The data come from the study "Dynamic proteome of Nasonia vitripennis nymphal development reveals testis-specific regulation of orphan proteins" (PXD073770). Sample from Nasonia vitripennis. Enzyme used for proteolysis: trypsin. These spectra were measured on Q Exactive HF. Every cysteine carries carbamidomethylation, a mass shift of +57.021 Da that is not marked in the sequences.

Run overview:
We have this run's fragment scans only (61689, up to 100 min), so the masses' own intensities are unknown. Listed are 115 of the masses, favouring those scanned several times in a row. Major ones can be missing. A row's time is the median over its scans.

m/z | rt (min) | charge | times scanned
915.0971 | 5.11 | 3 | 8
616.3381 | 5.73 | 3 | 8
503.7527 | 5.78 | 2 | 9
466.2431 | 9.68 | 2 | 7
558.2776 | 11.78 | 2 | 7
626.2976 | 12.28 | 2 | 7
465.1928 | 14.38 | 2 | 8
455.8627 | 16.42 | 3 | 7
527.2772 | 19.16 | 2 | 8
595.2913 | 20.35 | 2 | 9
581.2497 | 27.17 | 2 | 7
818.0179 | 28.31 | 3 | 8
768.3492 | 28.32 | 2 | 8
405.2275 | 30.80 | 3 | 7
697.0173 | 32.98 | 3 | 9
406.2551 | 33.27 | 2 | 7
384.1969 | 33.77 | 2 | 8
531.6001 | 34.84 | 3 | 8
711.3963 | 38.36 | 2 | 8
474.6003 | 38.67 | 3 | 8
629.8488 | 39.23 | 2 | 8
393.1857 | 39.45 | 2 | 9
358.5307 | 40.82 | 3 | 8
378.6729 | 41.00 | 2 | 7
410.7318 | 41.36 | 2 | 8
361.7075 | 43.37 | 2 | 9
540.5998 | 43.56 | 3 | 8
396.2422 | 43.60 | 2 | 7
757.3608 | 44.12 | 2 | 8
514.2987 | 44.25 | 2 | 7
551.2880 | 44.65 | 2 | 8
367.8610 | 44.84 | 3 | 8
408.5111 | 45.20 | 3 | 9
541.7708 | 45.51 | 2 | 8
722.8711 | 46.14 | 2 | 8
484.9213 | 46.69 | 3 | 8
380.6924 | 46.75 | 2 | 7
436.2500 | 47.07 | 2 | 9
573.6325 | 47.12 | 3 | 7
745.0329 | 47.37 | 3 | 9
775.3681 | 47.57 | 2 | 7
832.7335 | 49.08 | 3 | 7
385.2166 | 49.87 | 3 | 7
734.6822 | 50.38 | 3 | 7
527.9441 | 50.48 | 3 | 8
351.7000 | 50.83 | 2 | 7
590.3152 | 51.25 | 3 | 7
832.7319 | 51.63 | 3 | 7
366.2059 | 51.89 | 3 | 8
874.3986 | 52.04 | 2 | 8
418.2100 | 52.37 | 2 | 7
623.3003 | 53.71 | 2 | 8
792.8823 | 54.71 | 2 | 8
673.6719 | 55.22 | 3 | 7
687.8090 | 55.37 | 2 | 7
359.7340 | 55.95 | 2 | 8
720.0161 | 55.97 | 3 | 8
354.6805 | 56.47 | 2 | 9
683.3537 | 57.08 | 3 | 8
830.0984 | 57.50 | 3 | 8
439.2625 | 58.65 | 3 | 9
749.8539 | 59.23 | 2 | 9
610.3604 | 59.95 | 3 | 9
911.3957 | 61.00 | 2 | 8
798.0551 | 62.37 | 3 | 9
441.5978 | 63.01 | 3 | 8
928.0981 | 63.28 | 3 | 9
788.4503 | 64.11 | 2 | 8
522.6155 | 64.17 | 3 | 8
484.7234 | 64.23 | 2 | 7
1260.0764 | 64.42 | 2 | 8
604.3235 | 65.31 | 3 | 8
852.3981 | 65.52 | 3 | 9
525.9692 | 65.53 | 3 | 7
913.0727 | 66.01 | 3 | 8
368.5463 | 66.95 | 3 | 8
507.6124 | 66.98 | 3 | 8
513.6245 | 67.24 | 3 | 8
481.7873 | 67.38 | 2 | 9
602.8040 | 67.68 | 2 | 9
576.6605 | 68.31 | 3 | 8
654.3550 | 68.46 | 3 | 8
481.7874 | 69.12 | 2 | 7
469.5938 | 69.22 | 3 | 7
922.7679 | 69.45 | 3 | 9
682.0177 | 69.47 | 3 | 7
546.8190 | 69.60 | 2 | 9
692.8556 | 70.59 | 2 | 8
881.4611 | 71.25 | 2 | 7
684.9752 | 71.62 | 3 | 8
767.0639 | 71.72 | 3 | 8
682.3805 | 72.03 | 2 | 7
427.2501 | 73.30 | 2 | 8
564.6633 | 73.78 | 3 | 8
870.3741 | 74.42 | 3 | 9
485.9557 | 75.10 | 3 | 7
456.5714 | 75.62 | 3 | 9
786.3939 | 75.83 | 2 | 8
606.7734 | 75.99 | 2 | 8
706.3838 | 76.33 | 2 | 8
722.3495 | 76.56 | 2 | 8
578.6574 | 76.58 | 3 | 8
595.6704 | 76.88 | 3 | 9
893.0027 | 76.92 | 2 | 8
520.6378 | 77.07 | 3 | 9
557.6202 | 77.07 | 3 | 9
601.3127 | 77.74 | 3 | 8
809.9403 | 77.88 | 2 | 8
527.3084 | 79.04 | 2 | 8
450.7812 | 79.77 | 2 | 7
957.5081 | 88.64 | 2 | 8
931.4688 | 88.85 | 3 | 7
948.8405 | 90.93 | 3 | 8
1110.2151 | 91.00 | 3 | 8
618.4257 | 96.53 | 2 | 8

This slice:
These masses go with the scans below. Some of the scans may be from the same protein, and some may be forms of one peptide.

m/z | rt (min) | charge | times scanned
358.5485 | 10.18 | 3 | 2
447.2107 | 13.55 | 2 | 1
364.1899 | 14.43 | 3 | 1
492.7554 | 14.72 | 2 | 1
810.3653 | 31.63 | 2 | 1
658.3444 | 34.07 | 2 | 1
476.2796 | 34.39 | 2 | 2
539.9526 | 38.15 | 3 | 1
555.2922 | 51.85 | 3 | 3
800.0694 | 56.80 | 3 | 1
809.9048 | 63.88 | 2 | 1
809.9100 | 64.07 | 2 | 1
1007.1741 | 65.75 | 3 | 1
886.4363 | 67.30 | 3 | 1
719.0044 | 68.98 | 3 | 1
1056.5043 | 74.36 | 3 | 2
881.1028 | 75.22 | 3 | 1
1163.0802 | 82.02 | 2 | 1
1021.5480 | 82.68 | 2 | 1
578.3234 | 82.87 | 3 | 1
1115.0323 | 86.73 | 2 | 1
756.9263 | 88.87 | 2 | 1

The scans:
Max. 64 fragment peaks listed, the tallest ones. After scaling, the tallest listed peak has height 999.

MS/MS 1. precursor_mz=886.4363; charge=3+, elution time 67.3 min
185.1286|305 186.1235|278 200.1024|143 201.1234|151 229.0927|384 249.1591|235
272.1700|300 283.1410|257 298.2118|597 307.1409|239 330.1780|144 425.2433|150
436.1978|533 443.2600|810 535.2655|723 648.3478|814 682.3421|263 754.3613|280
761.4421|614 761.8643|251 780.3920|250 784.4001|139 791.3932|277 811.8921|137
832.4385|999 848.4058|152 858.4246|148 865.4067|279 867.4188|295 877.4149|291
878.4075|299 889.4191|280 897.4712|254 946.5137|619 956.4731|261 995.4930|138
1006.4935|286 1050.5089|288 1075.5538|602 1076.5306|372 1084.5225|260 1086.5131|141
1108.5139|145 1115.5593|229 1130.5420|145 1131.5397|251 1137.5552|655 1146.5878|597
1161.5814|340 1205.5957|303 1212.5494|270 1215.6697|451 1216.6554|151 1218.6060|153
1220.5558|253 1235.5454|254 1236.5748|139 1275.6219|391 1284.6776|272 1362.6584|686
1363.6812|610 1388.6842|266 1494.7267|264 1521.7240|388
Ion assignments: 648.3478 (y5), 443.2600 (b5), 535.2655 (y4), 946.5137 (y8), 761.4421 (y6), 1075.5538 (y9), 1146.5878 (y10), 436.1978 (y3), 1205.5957 (b12-CH4SO), 867.4188 (y23³⁺), 1388.6842 (y12), 425.2433 (b5-H2O), 330.1780 (b4)
First choice: GSGKIPAFNM[Oxidation]SYNQAENALLVCTR
Estimated confidence: very likely
Further peaks fit a co-eluting peptide: AIIISGGPSSVYAVDAPR (2+), giving 185.1286 (b2), 272.1700 (y2), 298.2118 (b3), 1161.5814 (y11), 1216.6554 (b13), 1218.6060 (y12), 1362.6584 (y14)

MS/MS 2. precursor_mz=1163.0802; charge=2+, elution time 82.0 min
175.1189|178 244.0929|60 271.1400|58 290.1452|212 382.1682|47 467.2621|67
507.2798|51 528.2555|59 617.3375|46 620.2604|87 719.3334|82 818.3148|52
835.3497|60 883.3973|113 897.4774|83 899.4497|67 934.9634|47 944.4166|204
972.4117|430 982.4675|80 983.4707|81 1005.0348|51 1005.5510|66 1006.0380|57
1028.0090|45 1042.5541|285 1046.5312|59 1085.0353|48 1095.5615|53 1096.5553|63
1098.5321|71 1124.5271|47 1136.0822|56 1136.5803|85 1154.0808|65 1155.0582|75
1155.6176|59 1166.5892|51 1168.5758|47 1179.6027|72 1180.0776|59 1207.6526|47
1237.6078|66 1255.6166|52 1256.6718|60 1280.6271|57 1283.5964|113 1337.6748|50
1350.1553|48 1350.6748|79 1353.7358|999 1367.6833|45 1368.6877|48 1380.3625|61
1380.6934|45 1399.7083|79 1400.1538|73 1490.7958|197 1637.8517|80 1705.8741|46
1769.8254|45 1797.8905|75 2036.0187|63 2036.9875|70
Ion assignments: 1353.7358 (y13), 972.4117 (b8), 1042.5541 (y10), 290.1452 (y2), 944.4166 (a8), 1490.7958 (y14), 175.1189 (y1), 1283.5964 (b11), 620.2604 (y6), 719.3334 (y7), 1637.8517 (y15), 1797.8905 (y16), 2036.9875 (y18-H2O), 899.4497 (y16²⁺), 1154.0808 (precursor-H2O²⁺), 2036.0187 (b19), 244.0929 (internal GAD), 835.3497 (b7), 1256.6718 (y12), 528.2555 (b5), 1155.6176 (y11), 271.1400 (b3), 818.3148 (b7-NH3), 1085.0353 (y19²⁺), 934.9634 (y17²⁺), 1705.8741 (b15), 1028.0090 (y18²⁺)
First choice: GVNWACFHPTLPLIVSGADDR
Estimated confidence: near certain

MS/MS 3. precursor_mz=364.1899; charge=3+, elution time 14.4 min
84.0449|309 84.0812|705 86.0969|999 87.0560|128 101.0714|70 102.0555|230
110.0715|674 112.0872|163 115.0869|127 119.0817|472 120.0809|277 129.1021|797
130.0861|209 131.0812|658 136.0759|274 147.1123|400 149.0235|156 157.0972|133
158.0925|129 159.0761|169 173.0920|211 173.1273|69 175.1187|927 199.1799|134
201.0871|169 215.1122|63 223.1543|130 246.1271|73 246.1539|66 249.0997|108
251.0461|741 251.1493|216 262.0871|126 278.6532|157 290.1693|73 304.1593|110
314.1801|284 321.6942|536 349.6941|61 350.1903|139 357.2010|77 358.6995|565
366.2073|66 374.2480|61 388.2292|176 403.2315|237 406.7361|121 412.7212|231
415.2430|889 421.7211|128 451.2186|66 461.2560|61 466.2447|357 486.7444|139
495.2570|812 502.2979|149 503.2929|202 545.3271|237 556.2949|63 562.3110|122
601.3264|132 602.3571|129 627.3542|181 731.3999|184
Ion assignments: 86.0969 (Imm-L/I), 175.1187 (y1), 415.2430 (y6²⁺), 495.2570 (y7²⁺), 110.0715 (Imm-H), 358.6995 (y5²⁺), 120.0809 (Imm-F), 112.0872 (Imm-R-NH3), 486.7444 (y7-NH3²⁺), 350.1903 (y5-NH3²⁺), 158.0925 (y1-NH3), 262.0871 (b2), 562.3110 (y4-NH3), 290.1693 (y4²⁺), 461.2560 (y3-NH3), 349.6941 (y5-H2O²⁺)
First choice: TCLHTFRR
Estimated confidence: near certain

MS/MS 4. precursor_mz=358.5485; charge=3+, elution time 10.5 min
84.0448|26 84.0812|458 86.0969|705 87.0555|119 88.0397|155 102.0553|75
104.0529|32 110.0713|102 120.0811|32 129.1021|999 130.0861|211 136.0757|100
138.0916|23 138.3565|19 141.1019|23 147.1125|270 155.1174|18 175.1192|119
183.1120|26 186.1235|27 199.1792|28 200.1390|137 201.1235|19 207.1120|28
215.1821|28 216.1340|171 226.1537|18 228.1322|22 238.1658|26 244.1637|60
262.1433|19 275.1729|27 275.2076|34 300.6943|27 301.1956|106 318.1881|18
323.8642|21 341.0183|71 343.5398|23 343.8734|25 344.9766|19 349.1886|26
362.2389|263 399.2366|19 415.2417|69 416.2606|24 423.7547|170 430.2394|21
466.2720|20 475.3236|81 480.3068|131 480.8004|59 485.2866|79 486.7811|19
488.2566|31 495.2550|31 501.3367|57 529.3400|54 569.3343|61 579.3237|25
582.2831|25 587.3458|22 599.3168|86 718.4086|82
Ion assignments: 129.1021 (y1-H2O), 86.0969 (Imm-L/I), 84.0812 (Imm-K-NH3), 147.1125 (y1), 362.2389 (y3), 130.0861 (y1-NH3), 216.1340 (internal SK), 423.7547 (y7²⁺), 200.1390 (a2), 87.0555 (a1), 599.3168 (b5), 718.4086 (y6), 475.3236 (y4), 102.0553 (Imm-E), 415.2417 (y7-NH3²⁺), 275.2076 (y2), 84.0448 (Imm-E-H2O), 183.1120 (internal IS-H2O), 238.1658 (y4²⁺), 582.2831 (b5-NH3), 228.1322 (b2), 587.3458 (y5-NH3), 201.1235 (internal IS)
First choice: NLKNEISKK
Estimated confidence: near certain

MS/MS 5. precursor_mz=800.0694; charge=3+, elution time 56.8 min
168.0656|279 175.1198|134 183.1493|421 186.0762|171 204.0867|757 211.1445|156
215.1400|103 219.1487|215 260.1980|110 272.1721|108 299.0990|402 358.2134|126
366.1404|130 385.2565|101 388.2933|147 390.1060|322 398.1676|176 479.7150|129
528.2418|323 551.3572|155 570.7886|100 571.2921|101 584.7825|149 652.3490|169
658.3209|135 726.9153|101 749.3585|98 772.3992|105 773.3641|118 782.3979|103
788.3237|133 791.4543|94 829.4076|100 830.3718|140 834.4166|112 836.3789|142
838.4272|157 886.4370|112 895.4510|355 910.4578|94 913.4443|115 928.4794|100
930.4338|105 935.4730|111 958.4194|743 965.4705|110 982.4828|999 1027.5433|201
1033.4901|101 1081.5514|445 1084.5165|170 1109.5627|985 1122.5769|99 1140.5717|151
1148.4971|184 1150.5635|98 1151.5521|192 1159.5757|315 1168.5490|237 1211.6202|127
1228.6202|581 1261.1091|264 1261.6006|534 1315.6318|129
Ion assignments: 982.4828 (y9), 958.4194 (b8), 1228.6202 (y11), 1081.5514 (y10), 895.4510 (y8), 528.2418 (b9²⁺), 1168.5490 (b10), 838.4272 (y7), 551.3572 (y4), 1140.5717 (a10), 584.7825 (b10²⁺), 388.2933 (y3), 830.3718 (b7), 658.3209 (b11²⁺), 479.7150 (b8²⁺), 1315.6318 (b11), 358.2134 (internal PIF), 965.4705 (y9-NH3), 260.1980 (y2), 1150.5635 (b10-H2O)
First choice: GICFHSQQPIFVSGGDDYKIK isolated at M+2
Estimated confidence: near certain

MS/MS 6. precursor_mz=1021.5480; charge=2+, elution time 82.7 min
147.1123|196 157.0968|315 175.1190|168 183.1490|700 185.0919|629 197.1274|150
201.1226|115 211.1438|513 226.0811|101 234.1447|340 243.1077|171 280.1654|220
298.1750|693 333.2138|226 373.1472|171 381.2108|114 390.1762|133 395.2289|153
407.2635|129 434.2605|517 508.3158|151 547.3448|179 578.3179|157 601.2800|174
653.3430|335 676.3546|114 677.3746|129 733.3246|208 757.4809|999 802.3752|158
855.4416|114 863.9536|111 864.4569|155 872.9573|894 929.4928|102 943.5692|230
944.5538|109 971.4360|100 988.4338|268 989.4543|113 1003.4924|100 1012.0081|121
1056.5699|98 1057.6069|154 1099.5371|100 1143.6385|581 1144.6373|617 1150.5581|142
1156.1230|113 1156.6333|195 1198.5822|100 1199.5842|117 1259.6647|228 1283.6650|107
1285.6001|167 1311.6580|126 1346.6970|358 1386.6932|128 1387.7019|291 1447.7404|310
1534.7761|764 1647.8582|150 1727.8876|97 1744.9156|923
Ion assignments: 757.4809 (y7), 1744.9156 (y16), 872.9573 (y16²⁺), 1534.7761 (y14), 183.1490 (internal PI-CO), 298.1750 (b3), 185.0919 (b2), 1144.6373 (y10), 434.2605 (y4), 211.1438 (internal PI), 1346.6970 (y12), 234.1447 (y2), 157.0968 (a2), 1447.7404 (y13), 943.5692 (y8), 1259.6647 (y11), 333.2138 (y3), 280.1654 (b3-H2O), 147.1123 (y1), 547.3448 (y5), 601.2800 (internal PISTSD), 1285.6001 (b12), 864.4569 (y16-H2O²⁺+i), 1057.6069 (y9), 395.2289 (b4), 508.3158 (b5), 1647.8582 (y15), 201.1226 (internal IS), 863.9536 (y16-H2O²⁺), 929.4928 (y17²⁺), 1099.5371 (b11), 1727.8876 (y16-NH3)
First choice: SPIPISTSDSNWPLLTVSK
Estimated confidence: near certain

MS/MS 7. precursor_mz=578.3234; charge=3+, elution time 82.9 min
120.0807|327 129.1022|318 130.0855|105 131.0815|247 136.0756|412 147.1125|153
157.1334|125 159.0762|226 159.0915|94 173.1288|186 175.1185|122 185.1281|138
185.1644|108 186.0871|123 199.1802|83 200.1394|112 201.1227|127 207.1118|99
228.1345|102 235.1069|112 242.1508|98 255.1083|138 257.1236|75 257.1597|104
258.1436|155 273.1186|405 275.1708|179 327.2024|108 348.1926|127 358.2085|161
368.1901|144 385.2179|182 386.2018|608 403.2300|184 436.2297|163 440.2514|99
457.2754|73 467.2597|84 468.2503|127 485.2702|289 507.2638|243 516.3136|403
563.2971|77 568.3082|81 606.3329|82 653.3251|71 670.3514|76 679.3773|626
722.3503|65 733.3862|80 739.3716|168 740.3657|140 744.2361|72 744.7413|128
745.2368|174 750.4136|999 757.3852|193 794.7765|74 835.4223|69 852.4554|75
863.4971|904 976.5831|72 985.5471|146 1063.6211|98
Ion assignments: 750.4136 (y6), 863.4971 (y7), 679.3773 (y5), 386.2018 (b4), 136.0756 (Imm-Y), 273.1186 (b3), 516.3136 (y4), 129.1022 (y1-H2O), 485.2702 (b5), 131.0815 (a2), 159.0762 (b2), 757.3852 (b8), 173.1288 (internal SI-CO), 403.2300 (y3), 385.2179 (y3-H2O), 275.1708 (y2), 739.3716 (b8-H2O), 358.2085 (a4), 258.1436 (y2-NH3), 147.1125 (y1), 368.1901 (b4-H2O), 185.1281 (internal IA), 255.1083 (b3-H2O), 201.1227 (internal SI), 348.1926 (internal IAY), 157.1334 (internal IA-CO), 186.0871 (internal AN), 200.1394 (internal NL-CO), 235.1069 (internal AY), 327.2024 (internal NLV), 130.0855 (y1-NH3), 257.1597 (y2-H2O), 228.1345 (internal NL), 207.1118 (internal AY-CO), 242.1508 (internal LQ), 1063.6211 (y9), 467.2597 (b5-H2O), 733.3862 (y6-NH3), 670.3514 (b7), 257.1236 (internal QQ), 852.4554 (b9-H2O), 457.2754 (a5), 976.5831 (y8), 653.3251 (b7-NH3)
First choice: SANLVGQSIIAYLQQK
Estimated confidence: near certain

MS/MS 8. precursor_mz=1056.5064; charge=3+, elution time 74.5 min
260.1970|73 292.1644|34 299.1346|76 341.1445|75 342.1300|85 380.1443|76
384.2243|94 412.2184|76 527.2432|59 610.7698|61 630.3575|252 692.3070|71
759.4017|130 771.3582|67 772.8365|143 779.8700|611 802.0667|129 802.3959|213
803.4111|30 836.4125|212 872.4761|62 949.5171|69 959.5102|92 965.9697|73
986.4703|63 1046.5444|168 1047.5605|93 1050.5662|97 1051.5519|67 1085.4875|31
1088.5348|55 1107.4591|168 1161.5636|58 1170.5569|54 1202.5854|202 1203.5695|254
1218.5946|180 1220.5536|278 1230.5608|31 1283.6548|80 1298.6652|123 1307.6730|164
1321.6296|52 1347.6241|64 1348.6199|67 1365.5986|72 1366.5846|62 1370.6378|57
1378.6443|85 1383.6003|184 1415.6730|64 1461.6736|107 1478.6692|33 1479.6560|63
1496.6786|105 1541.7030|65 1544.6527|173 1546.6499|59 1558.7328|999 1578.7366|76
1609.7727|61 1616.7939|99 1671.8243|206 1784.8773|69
Ion assignments: 1558.7328 (y14), 779.8700 (y14²⁺), 1220.5536 (b11), 630.3575 (y5), 836.4125 (y15²⁺), 1671.8243 (y15), 1383.6003 (b12), 1218.5946 (y11), 1107.4591 (b10), 1046.5444 (y9), 759.4017 (y6), 1461.6736 (y13), 1496.6786 (b13), 384.2243 (a4), 959.5102 (y8), 1378.6443 (y24²⁺), 412.2184 (b4), 380.1443 (internal TYD), 299.1346 (b3), 341.1445 (internal PNE), 965.9697 (y17-NH3²⁺), 1365.5986 (b12-H2O), 1784.8773 (y16), 1348.6199 (y12+i), 771.3582 (y14-NH3²⁺), 1541.7030 (y14-NH3), 1347.6241 (y12), 1479.6560 (b13-NH3), 1366.5846 (b12-NH3), 872.4761 (y7), 1609.7727 (b14), 527.2432 (b5), 1161.5636 (y10), 1088.5348 (y19²⁺), 1478.6692 (b13-H2O)
First choice: SPNIDNSTYDLYILPNEGDSSIEPETKR
Estimated confidence: near certain

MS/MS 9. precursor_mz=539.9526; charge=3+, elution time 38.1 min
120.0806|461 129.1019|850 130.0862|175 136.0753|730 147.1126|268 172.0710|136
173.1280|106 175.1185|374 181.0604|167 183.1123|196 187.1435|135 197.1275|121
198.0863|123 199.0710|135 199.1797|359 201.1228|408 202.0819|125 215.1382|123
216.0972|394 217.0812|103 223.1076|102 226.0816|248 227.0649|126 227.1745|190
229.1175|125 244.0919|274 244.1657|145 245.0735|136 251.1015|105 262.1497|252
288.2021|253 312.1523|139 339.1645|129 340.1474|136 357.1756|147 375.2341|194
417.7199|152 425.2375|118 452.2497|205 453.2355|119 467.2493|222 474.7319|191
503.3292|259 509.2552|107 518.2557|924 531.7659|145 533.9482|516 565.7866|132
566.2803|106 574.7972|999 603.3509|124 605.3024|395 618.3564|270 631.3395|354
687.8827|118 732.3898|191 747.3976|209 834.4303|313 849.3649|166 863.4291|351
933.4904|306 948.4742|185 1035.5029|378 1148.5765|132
Ion assignments: 574.7972 (y10²⁺), 518.2557 (y9²⁺), 533.9482 (precursor-H2O³⁺), 201.1228 (internal LS), 216.0972 (a2), 1035.5029 (y9), 175.1185 (y1), 199.1797 (internal II-CO), 631.3395 (y11²⁺), 834.4303 (y7), 244.0919 (b2), 618.3564 (y5), 503.3292 (y4), 288.2021 (y2), 226.0816 (b2-H2O), 747.3976 (y6), 452.2497 (b4-H2O), 183.1123 (internal LS-H2O), 375.2341 (y3), 227.1745 (internal II), 948.4742 (y8), 417.7199 (y7²⁺), 357.1756 (b3), 340.1474 (b3-NH3), 199.0710 (internal SE-H2O), 565.7866 (y10-H2O²⁺), 339.1645 (b3-H2O), 227.0649 (b2-NH3), 229.1175 (internal DI), 202.0819 (internal SN), 453.2355 (b4-NH3), 687.8827 (y12²⁺), 509.2552 (y9-H2O²⁺), 173.1280 (internal LS-CO), 566.2803 (y10-NH3²⁺), 217.0812 (internal SE)
First choice: QDIILSNSEDKSIR
Estimated confidence: near certain

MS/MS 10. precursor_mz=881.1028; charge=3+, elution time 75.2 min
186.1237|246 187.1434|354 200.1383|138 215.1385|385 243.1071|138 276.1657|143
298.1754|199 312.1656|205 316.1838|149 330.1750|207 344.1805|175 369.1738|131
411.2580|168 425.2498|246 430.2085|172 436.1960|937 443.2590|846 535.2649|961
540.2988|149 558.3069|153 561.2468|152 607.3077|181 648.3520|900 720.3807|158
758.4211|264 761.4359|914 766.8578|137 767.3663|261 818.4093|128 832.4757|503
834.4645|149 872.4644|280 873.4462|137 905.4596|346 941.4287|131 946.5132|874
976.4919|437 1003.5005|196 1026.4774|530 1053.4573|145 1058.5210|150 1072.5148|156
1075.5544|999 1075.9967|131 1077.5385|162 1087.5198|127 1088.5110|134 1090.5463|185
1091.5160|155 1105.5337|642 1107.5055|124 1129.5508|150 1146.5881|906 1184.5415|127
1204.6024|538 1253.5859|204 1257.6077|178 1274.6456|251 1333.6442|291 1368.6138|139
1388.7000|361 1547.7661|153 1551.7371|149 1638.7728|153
Against scan 1, this peptide measures about 16.00 Da lighter. The peaks in common include that scan's y3, y4, y5, y6, y8, y9, y10 and y12.
Ion assignments: 1075.5544 (y9), 535.2649 (y4), 436.1960 (y3), 761.4359 (y6), 1146.5881 (y10), 648.3520 (y5), 946.5132 (y8), 443.2590 (b5), 832.4757 (y7), 1388.7000 (y12), 872.4644 (b9), 758.4211 (b8), 767.3663 (y13-H2O²⁺), 1274.6456 (y11), 186.1237 (internal GK), 425.2498 (b5-H2O), 330.1750 (b4), 312.1656 (b4-H2O), 1253.5859 (b12), 1003.5005 (b10), 1090.5463 (b11), 1257.6077 (y11-NH3), 430.2085 (internal PAFN), 1072.5148 (b11-H2O), 1091.5160 (y19-NH3²⁺), 1638.7728 (y14), 561.2468 (internal PAFNM), 1129.5508 (y10-NH3), 1058.5210 (y9-NH3), 1551.7371 (y13), 276.1657 (y2), 243.1071 (internal NQ)
First choice: GSGKIPAFNMSYNQAENALLVCTR
Estimated confidence: near certain

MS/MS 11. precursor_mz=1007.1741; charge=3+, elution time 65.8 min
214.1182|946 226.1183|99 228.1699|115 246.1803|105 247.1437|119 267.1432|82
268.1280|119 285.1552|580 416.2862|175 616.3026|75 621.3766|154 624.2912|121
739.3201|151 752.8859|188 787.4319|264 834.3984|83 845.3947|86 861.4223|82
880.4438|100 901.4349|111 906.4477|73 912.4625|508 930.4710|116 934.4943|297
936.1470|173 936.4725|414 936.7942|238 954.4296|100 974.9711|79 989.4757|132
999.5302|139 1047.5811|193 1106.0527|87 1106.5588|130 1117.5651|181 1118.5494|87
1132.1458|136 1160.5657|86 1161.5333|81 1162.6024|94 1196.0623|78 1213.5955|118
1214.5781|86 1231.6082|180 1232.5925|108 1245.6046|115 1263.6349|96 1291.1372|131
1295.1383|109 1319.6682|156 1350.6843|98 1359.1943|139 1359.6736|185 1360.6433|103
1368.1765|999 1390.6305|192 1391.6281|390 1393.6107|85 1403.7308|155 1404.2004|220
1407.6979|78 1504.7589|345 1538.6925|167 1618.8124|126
Ion assignments: 1368.1765 (y27²⁺), 214.1182 (b2), 285.1552 (b3), 912.4625 (y27³⁺), 1504.7589 (y15), 934.4943 (y9), 787.4319 (y8), 1047.5811 (y10), 752.8859 (y15²⁺), 1359.6736 (y27-NH3²⁺), 416.2862 (y4), 1319.6682 (y26²⁺), 1359.1943 (y27-H2O²⁺), 1291.1372 (y25²⁺), 1618.8124 (y16), 268.1280 (b3-NH3), 228.1699 (y2-H2O), 246.1803 (y2), 226.1183 (internal APG), 1350.6843 (y13), 1263.6349 (y12), 1162.6024 (y11), 267.1432 (b3-H2O), 1407.6979 (y14)
First choice: NVAPGPSGLDDHLKNPGSTDLFGQADAVVK
Estimated confidence: near certain

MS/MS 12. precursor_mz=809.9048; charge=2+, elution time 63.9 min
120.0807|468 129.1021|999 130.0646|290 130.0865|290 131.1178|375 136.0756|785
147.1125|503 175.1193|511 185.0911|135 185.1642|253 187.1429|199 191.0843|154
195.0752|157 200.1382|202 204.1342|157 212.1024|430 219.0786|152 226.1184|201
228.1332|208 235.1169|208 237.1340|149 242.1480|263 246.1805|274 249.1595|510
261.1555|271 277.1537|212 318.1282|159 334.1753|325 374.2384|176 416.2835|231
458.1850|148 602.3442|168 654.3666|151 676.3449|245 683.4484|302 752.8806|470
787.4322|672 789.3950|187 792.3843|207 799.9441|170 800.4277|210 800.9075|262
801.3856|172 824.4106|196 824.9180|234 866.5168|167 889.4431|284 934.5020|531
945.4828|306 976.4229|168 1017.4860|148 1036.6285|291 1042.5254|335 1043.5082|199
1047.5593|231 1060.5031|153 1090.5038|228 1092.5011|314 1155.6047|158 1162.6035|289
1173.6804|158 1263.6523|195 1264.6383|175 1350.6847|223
Relative to scan 11, the neutral mass is about 1400.71 Da lighter. Shared peaks include that scan's y2, y4, y8, y9, y11, y12, y13 and y15²⁺.
Ion assignments: 129.1021 (y1-H2O), 787.4322 (y8), 934.5020 (y9), 147.1125 (y1), 752.8806 (y15²⁺), 120.0807 (Imm-F), 212.1024 (b2), 130.0865 (y1-NH3), 1162.6035 (y11), 246.1805 (y2), 800.9075 (precursor-H2O²⁺), 416.2835 (y4), 1350.6847 (y13), 1263.6523 (y12), 801.3856 (precursor-NH3²⁺), 602.3442 (y6), 195.0752 (b2-NH3), 458.1850 (internal PGSTD)
First choice: NPGSTDLFGQADAVVK
Estimated confidence: near certain

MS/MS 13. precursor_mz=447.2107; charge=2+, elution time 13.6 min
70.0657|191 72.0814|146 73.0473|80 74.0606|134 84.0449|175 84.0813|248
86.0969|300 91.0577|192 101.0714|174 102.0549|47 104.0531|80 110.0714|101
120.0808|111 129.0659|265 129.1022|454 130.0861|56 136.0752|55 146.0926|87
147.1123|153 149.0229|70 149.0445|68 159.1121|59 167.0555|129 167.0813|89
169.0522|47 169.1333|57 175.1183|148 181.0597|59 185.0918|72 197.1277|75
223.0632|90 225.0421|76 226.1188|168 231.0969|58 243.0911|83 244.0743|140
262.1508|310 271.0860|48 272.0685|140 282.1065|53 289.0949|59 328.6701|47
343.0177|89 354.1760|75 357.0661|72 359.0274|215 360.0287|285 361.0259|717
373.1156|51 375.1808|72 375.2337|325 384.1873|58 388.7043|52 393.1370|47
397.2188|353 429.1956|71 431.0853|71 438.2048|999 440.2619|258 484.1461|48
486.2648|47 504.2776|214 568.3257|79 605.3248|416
Ion assignments: 438.2048 (precursor-H2O²⁺), 605.3248 (y5), 375.2337 (y3), 262.1508 (y2), 86.0969 (Imm-L/I), 504.2776 (y4), 84.0449 (Imm-E-H2O), 101.0714 (a1), 175.1183 (y1), 272.0685 (b2-NH3), 74.0606 (Imm-T), 289.0949 (b2), 373.1156 (b3-NH3), 271.0860 (b2-H2O), 102.0549 (Imm-E), 486.2648 (y4-H2O)
First choice: QCTELSR
Estimated confidence: near certain

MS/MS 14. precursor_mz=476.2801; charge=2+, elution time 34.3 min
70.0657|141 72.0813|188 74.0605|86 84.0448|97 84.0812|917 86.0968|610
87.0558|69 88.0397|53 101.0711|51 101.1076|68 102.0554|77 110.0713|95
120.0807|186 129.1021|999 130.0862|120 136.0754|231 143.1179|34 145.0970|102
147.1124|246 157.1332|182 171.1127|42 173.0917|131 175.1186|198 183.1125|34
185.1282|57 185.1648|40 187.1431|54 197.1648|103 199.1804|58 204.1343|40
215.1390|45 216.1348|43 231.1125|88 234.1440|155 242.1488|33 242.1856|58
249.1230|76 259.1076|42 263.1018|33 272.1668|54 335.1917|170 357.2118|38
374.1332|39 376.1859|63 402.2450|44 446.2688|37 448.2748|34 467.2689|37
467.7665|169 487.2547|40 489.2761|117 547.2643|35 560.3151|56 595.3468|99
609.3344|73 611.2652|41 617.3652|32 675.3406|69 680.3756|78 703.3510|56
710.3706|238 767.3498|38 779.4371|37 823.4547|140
Ion assignments: 129.1021 (y1-H2O), 84.0812 (Imm-K-NH3), 86.0968 (Imm-L/I), 147.1124 (y1), 710.3706 (y6), 120.0807 (Imm-F), 335.1917 (y3), 467.7665 (precursor-NH3²⁺), 234.1440 (y2), 823.4547 (y7), 130.0862 (y1-NH3), 595.3468 (y5), 74.0605 (Imm-T), 101.1076 (a1), 376.1859 (internal LDF), 242.1856 (b2), 88.0397 (Imm-D), 216.1348 (y2-H2O), 487.2547 (b4-NH3), 357.2118 (b3), 467.2689 (precursor-H2O²⁺), 448.2748 (y4), 617.3652 (b5)
First choice: KLDFITSK
Estimated confidence: near certain

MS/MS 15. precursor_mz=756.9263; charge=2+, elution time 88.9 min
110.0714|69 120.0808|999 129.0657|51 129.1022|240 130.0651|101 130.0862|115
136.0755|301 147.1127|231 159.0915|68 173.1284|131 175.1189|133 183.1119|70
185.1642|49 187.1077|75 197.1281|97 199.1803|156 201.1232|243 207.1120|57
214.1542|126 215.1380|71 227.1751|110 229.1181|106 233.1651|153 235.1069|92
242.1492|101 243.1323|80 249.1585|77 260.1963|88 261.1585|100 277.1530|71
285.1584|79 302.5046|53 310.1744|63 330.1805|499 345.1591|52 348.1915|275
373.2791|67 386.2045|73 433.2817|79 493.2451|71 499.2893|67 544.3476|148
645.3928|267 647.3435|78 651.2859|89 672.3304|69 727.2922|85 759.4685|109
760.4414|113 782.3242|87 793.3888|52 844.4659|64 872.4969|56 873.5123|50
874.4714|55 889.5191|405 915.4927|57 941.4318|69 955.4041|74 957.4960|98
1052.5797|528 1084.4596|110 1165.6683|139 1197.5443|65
Ion assignments: 120.0808 (Imm-F), 1052.5797 (y9), 330.1805 (b3-H2O), 889.5191 (y8), 136.0755 (Imm-Y), 348.1915 (b3), 645.3928 (y6), 201.1232 (b2), 129.1022 (y1-H2O), 147.1127 (y1), 199.1803 (internal LI-CO), 233.1651 (internal FL-CO), 544.3476 (y5), 1165.6683 (y10), 173.1284 (a2), 130.0862 (y1-NH3), 227.1751 (internal LI), 261.1585 (internal FL), 197.1281 (internal IT-H2O), 235.1069 (internal SF), 260.1963 (y2), 249.1585 (internal LY-CO), 386.2045 (internal ITGN), 215.1380 (internal IT), 277.1530 (internal LY), 183.1119 (b2-H2O), 373.2791 (y3), 207.1120 (internal SF-CO), 872.4969 (y8-NH3)
First choice: LSFLYMITGNLIK
Estimated confidence: near certain

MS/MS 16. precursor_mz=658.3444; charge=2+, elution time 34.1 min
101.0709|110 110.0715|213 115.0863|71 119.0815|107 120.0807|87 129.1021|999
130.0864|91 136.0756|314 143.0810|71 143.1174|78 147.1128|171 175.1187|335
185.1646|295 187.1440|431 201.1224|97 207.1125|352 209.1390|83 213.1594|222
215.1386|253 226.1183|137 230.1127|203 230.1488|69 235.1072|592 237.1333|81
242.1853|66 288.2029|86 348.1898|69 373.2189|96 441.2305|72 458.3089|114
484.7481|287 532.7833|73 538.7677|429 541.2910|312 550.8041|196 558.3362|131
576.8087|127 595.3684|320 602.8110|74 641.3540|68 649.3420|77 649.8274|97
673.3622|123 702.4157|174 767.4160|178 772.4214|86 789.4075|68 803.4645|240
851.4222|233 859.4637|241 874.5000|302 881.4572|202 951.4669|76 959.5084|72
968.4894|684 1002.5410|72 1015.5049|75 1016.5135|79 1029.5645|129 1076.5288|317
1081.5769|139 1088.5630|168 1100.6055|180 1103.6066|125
Ion assignments: 968.4894 (y9), 235.1072 (b2), 207.1125 (a2), 175.1187 (y1), 595.3684 (y5), 136.0756 (Imm-Y), 541.2910 (y10²⁺), 484.7481 (y9²⁺), 110.0715 (Imm-H), 881.4572 (y8), 767.4160 (y7), 1081.5769 (y10), 576.8087 (y11²⁺), 458.3089 (y4), 649.8274 (precursor-NH3²⁺), 288.2029 (y2), 951.4669 (y9-NH3), 441.2305 (y8²⁺), 348.1898 (b3)
First choice: YAISNGDHGIIR
Estimated confidence: near certain
Further peaks fit a co-eluting peptide: TLAGLSVDGKPTR (2+), giving 215.1386 (b2), 373.2189 (y3), 558.3362 (y5), 673.3622 (y6), 859.4637 (y8), 1029.5645 (y10), 1100.6055 (y11)

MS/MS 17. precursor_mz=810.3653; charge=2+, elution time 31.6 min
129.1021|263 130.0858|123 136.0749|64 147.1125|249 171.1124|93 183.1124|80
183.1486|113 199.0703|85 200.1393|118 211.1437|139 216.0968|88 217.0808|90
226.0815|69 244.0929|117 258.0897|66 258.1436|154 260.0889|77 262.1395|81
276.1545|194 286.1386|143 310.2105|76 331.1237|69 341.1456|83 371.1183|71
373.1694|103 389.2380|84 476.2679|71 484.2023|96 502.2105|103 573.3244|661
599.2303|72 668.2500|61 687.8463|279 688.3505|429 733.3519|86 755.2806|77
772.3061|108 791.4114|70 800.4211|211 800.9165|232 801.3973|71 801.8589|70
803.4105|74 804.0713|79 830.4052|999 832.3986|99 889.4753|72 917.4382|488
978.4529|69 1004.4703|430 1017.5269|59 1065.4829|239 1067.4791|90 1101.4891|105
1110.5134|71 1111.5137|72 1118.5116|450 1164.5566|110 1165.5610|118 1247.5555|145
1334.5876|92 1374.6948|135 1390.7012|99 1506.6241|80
Ion assignments: 830.4052 (y7), 573.3244 (y5), 917.4382 (y8), 1118.5116 (y10), 1004.4703 (y9), 129.1021 (y1-H2O), 147.1125 (y1), 276.1545 (y2), 258.1436 (a3), 1247.5555 (y11), 286.1386 (b3), 130.0858 (y1-NH3), 244.0929 (internal EN), 772.3061 (b8-H2O), 1101.4891 (y10-NH3), 502.2105 (b5), 373.1694 (b4), 484.2023 (b5-H2O), 171.1124 (b2), 1334.5876 (y12), 217.0808 (internal SE), 216.0968 (internal EN-CO), 733.3519 (y6), 199.0703 (internal SE-H2O), 389.2380 (y3), 1506.6241 (y14), 260.0889 (internal GDS), 599.2303 (b6-NH3), 476.2679 (y4), 331.1237 (internal SEN), 226.0815 (internal EN-H2O), 258.0897 (internal PC)
First choice: LGDSENSSPCPSIEK
Estimated confidence: near certain

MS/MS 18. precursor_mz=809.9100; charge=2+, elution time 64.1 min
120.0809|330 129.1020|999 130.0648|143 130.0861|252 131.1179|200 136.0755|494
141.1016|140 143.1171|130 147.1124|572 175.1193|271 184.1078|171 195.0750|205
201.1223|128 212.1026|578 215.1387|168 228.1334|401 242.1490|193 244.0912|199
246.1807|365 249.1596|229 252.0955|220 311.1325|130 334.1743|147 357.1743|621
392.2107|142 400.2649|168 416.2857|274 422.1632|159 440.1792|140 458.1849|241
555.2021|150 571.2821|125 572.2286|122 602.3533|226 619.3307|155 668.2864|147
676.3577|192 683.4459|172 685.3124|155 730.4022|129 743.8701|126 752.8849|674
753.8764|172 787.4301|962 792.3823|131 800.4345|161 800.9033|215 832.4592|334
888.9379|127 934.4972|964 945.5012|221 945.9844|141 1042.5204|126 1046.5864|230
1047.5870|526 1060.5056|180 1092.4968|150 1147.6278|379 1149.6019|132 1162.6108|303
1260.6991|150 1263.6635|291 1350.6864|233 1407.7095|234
Same precursor as scan 12 and at about the same time. Recurring here: scan 12's y4, y6, y8, y9, y11, y12, y13 and y15²⁺.
Ion assignments: 129.1020 (y1-H2O), 934.4972 (y9), 787.4301 (y8), 752.8849 (y15²⁺), 357.1743 (internal ADAV), 212.1026 (b2), 147.1124 (y1), 1047.5870 (y10), 246.1807 (y2), 120.0809 (Imm-F), 1162.6108 (y11), 1263.6635 (y12), 416.2857 (y4), 130.0861 (y1-NH3), 458.1849 (internal PGSTD), 1407.7095 (y14), 1350.6864 (y13), 602.3533 (y6), 252.0955 (b3-NH3), 800.9033 (precursor-H2O²⁺), 195.0750 (b2-NH3), 184.1078 (a2), 685.3124 (b7), 555.2021 (b6-NH3), 668.2864 (b7-NH3), 440.1792 (b5-NH3), 730.4022 (y7), 572.2286 (b6)
First choice: NPGSTDLFGQADAVVK
Estimated confidence: near certain

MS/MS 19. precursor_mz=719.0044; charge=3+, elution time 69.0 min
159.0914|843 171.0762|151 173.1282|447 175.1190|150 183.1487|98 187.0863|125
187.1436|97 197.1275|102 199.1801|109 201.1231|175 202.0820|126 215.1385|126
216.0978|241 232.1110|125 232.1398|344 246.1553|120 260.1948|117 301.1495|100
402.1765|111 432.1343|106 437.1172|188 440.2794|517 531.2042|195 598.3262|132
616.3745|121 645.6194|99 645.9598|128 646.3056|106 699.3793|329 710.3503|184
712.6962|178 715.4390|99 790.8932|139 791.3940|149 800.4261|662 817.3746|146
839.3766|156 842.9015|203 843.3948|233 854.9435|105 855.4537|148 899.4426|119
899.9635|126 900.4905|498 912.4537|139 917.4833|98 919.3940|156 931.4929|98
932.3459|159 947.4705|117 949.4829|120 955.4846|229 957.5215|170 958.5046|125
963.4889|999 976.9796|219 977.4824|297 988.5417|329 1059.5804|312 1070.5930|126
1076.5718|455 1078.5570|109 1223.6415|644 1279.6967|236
Ion assignments: 963.4889 (y8), 159.0914 (Imm-W), 800.4261 (y7), 1223.6415 (y10), 1076.5718 (y9), 699.3793 (y6), 216.0978 (b3), 598.3262 (y5), 260.1948 (y2), 402.1765 (b4), 432.1343 (internal DDSN), 301.1495 (internal SNV)
First choice: SGAWDDSNVFIYTTSNHIK
Estimated confidence: very likely

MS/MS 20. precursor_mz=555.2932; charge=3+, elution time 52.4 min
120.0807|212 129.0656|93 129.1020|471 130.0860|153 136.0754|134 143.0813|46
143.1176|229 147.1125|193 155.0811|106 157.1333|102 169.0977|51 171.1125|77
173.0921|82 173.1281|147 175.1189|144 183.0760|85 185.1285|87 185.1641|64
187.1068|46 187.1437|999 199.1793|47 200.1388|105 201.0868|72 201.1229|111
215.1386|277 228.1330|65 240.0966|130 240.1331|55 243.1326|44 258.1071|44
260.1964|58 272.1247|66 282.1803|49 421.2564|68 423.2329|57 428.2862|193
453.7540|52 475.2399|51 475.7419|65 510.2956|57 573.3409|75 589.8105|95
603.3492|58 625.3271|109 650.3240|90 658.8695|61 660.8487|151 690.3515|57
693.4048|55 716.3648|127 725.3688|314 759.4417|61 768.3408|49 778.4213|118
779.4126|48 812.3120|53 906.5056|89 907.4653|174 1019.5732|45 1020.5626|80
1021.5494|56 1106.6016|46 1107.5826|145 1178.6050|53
Ion assignments: 129.1020 (y1-H2O), 120.0807 (Imm-F), 147.1125 (y1), 130.0860 (y1-NH3), 906.5056 (y7), 183.0760 (b2-H2O), 173.0921 (a2), 201.0868 (b2), 759.4417 (y6), 658.8695 (y11-NH3²⁺), 603.3492 (y10²⁺), 510.2956 (y8²⁺), 453.7540 (y7²⁺), 1106.6016 (y9), 1019.5732 (y8)
First choice: EAEQVSLFDIQQKK isolated at M+1
Estimated confidence: very likely
Alternative assignments: EAEQ[Deamidated]VSLFDIQQKK - long shot
Deamidation and a 13C precursor both add about 1 Da.

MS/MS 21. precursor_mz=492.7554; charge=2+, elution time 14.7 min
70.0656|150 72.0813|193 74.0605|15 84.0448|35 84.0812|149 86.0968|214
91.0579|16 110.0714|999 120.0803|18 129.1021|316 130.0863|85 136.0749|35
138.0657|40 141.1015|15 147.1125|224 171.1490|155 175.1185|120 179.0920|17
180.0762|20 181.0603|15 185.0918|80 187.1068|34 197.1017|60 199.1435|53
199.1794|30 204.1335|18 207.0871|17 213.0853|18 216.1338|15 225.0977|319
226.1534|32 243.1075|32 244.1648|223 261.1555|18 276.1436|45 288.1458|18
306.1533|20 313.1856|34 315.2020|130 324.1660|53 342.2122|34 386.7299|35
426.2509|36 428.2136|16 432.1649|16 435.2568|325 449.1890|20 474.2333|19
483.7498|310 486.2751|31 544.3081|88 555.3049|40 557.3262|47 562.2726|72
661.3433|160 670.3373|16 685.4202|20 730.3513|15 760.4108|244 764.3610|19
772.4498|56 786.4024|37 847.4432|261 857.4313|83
Ion assignments: 110.0714 (Imm-H), 225.0977 (b2), 483.7498 (precursor-H2O²⁺), 847.4432 (y7), 760.4108 (y6), 86.0968 (Imm-L/I), 72.0813 (Imm-V), 661.3433 (y5), 171.1490 (internal VV-CO), 175.1185 (y1), 562.2726 (y4), 197.1017 (a2), 324.1660 (b3), 199.1435 (internal VV), 187.1068 (internal SV), 449.1890 (y3), 306.1533 (b3-H2O), 207.0871 (b2-H2O), 432.1649 (y3-NH3)
First choice: HSVVLCNR
Estimated confidence: near certain

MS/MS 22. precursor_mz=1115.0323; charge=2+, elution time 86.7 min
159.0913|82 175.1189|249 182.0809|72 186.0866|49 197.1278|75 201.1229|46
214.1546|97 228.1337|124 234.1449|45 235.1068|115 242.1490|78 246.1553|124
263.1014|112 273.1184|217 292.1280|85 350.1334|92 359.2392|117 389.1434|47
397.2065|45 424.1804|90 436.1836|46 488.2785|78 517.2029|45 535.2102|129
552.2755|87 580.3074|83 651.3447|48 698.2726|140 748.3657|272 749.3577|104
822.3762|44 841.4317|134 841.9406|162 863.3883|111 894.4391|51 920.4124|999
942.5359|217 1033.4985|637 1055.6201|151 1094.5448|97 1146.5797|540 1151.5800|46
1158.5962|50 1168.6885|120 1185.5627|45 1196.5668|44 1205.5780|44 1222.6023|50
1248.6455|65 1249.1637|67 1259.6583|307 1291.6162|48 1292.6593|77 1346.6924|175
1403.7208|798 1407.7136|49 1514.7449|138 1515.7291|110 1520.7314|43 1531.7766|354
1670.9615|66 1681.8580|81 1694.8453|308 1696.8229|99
Ion assignments: 920.4124 (y8), 1403.7208 (y13), 1033.4985 (y9), 1146.5797 (y10), 1531.7766 (y14), 1694.8453 (y15), 1259.6583 (y11), 748.3657 (y6), 175.1189 (y1), 273.1184 (internal SGQ), 1346.6924 (y12), 698.2726 (b6), 1514.7449 (y14-NH3), 535.2102 (b5), 246.1553 (y2), 359.2392 (y3), 235.1068 (a2), 263.1014 (b2), 863.3883 (y7), 350.1334 (b3), 292.1280 (internal QY), 488.2785 (y4), 186.0866 (internal GQ), 1291.6162 (b12-H2O), 389.1434 (b4-H2O), 436.1836 (internal SGQY), 201.1229 (internal SL), 517.2029 (b5-H2O), 1196.5668 (b11)
First choice: DFSGQYQGSLLLGDMEEIAR
Estimated confidence: near certain

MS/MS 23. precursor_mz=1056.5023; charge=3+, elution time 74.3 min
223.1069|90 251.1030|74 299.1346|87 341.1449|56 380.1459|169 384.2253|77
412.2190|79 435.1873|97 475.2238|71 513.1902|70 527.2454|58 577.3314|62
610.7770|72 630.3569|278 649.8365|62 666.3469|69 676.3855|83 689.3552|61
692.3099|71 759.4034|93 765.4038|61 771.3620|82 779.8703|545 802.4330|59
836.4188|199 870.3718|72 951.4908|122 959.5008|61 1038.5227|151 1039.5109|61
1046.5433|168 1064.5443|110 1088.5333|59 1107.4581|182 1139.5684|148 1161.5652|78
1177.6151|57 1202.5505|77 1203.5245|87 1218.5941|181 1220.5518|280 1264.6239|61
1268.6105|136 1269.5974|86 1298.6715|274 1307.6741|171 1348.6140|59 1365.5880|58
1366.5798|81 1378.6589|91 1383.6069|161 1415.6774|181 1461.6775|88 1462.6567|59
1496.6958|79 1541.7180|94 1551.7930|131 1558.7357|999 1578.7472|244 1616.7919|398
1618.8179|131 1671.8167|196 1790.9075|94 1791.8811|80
Same precursor as scan 8 and at about the same time. Shared peaks include scan 8's y11, y13, y14, y14²⁺, y15, y15²⁺, y19²⁺ and y24²⁺.
Ion assignments: 1558.7357 (y14), 779.8703 (y14²⁺), 1220.5518 (b11), 630.3569 (y5), 836.4188 (y15²⁺), 1671.8167 (y15), 1107.4581 (b10), 1218.5941 (y11), 380.1459 (internal TYD), 1046.5433 (y9), 1383.6069 (b12), 1541.7180 (y14-NH3), 759.4034 (y6), 1378.6589 (y24²⁺), 1461.6775 (y13), 299.1346 (b3), 1203.5245 (b11-NH3), 771.3620 (y14-NH3²⁺), 1366.5798 (b12-NH3), 412.2190 (b4), 1496.6958 (b13), 1161.5652 (y10), 384.2253 (a4), 513.1902 (internal PNEGD), 1088.5333 (y19²⁺), 1365.5880 (b12-H2O), 527.2454 (b5), 341.1449 (internal PNE)
First choice: SPNIDNSTYDLYILPNEGDSSIEPETKR
Estimated confidence: near certain
Further peaks fit a co-eluting peptide: VGDYVYFETSSTSPYQIR (2+), giving 435.1873 (b4), 951.4908 (y8), 1038.5227 (y9), 1139.5684 (y10), 1268.6105 (y11), 1415.6774 (y12), 1578.7472 (y13)

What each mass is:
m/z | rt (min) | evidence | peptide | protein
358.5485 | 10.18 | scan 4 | NLKNEISKK | Coatomer subunit alpha (A0A7M7H8T3)
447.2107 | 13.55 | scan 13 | QCTELSR | Coatomer subunit alpha (A0A7M7H8T3)
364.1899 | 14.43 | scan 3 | TCLHTFRR | Coatomer subunit alpha (A0A7M7H8T3)
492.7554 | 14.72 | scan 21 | HSVVLCNR | Coatomer subunit alpha (A0A7M7H8T3)
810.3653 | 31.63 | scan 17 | LGDSENSSPCPSIEK | Coatomer subunit alpha (A0A7M7H8T3)
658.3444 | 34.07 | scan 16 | YAISNGDHGIIR | Coatomer subunit alpha (A0A7M7H8T3)
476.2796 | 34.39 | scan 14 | KLDFITSK | Coatomer subunit alpha (A0A7M7H8T3)
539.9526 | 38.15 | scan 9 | QDIILSNSEDKSIR | Coatomer subunit alpha (A0A7M7H8T3)
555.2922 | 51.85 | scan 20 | EAEQVSLFDIQQKK isolated at M+1 | Coatomer subunit alpha (A0A7M7H8T3)
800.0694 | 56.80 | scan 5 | GICFHSQQPIFVSGGDDYKIK isolated at M+2 | Coatomer subunit alpha (A0A7M7H8T3)
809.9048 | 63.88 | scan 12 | NPGSTDLFGQADAVVK | Coatomer subunit alpha (A0A7M7H8T3)
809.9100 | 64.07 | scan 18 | NPGSTDLFGQADAVVK | Coatomer subunit alpha (A0A7M7H8T3)
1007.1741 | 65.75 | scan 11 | NVAPGPSGLDDHLKNPGSTDLFGQADAVVK | Coatomer subunit alpha (A0A7M7H8T3)
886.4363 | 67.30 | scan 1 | GSGKIPAFNM[Oxidation]SYNQAENALLVCTR | Coatomer subunit alpha (A0A7M7H8T3)
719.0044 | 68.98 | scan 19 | SGAWDDSNVFIYTTSNHIK | Coatomer subunit alpha (A0A7M7H8T3)
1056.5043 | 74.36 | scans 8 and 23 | SPNIDNSTYDLYILPNEGDSSIEPETKR | Coatomer subunit alpha (A0A7M7H8T3)
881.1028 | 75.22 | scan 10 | GSGKIPAFNMSYNQAENALLVCTR | Coatomer subunit alpha (A0A7M7H8T3)
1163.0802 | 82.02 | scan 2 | GVNWACFHPTLPLIVSGADDR | Coatomer subunit alpha (A0A7M7H8T3)
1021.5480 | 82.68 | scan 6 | SPIPISTSDSNWPLLTVSK | Coatomer subunit alpha (A0A7M7H8T3)
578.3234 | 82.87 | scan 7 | SANLVGQSIIAYLQQK | Coatomer subunit alpha (A0A7M7H8T3)
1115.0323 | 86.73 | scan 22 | DFSGQYQGSLLLGDMEEIAR | Coatomer subunit alpha (A0A7M7H8T3)
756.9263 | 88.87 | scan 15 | LSFLYMITGNLIK | Coatomer subunit alpha (A0A7M7H8T3)

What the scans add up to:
- Scans 1, 2, 3, 4, 5, 6, 7, 8, 9, 10, 11, 12, 13, 14, 15, 16, 17, 18, 19, 20, 21, 22 and 23: 20 peptides of Coatomer subunit alpha (A0A7M7H8T3). These scans cover residues 56-76, 171-200, 209-229, 263-276, 284-291, 345-352, 361-412, 442-450, 471-484, 512-519, 535-565, 620-635, 706-718, 731-750, 770-791 and 798-816 of its 1221 residues.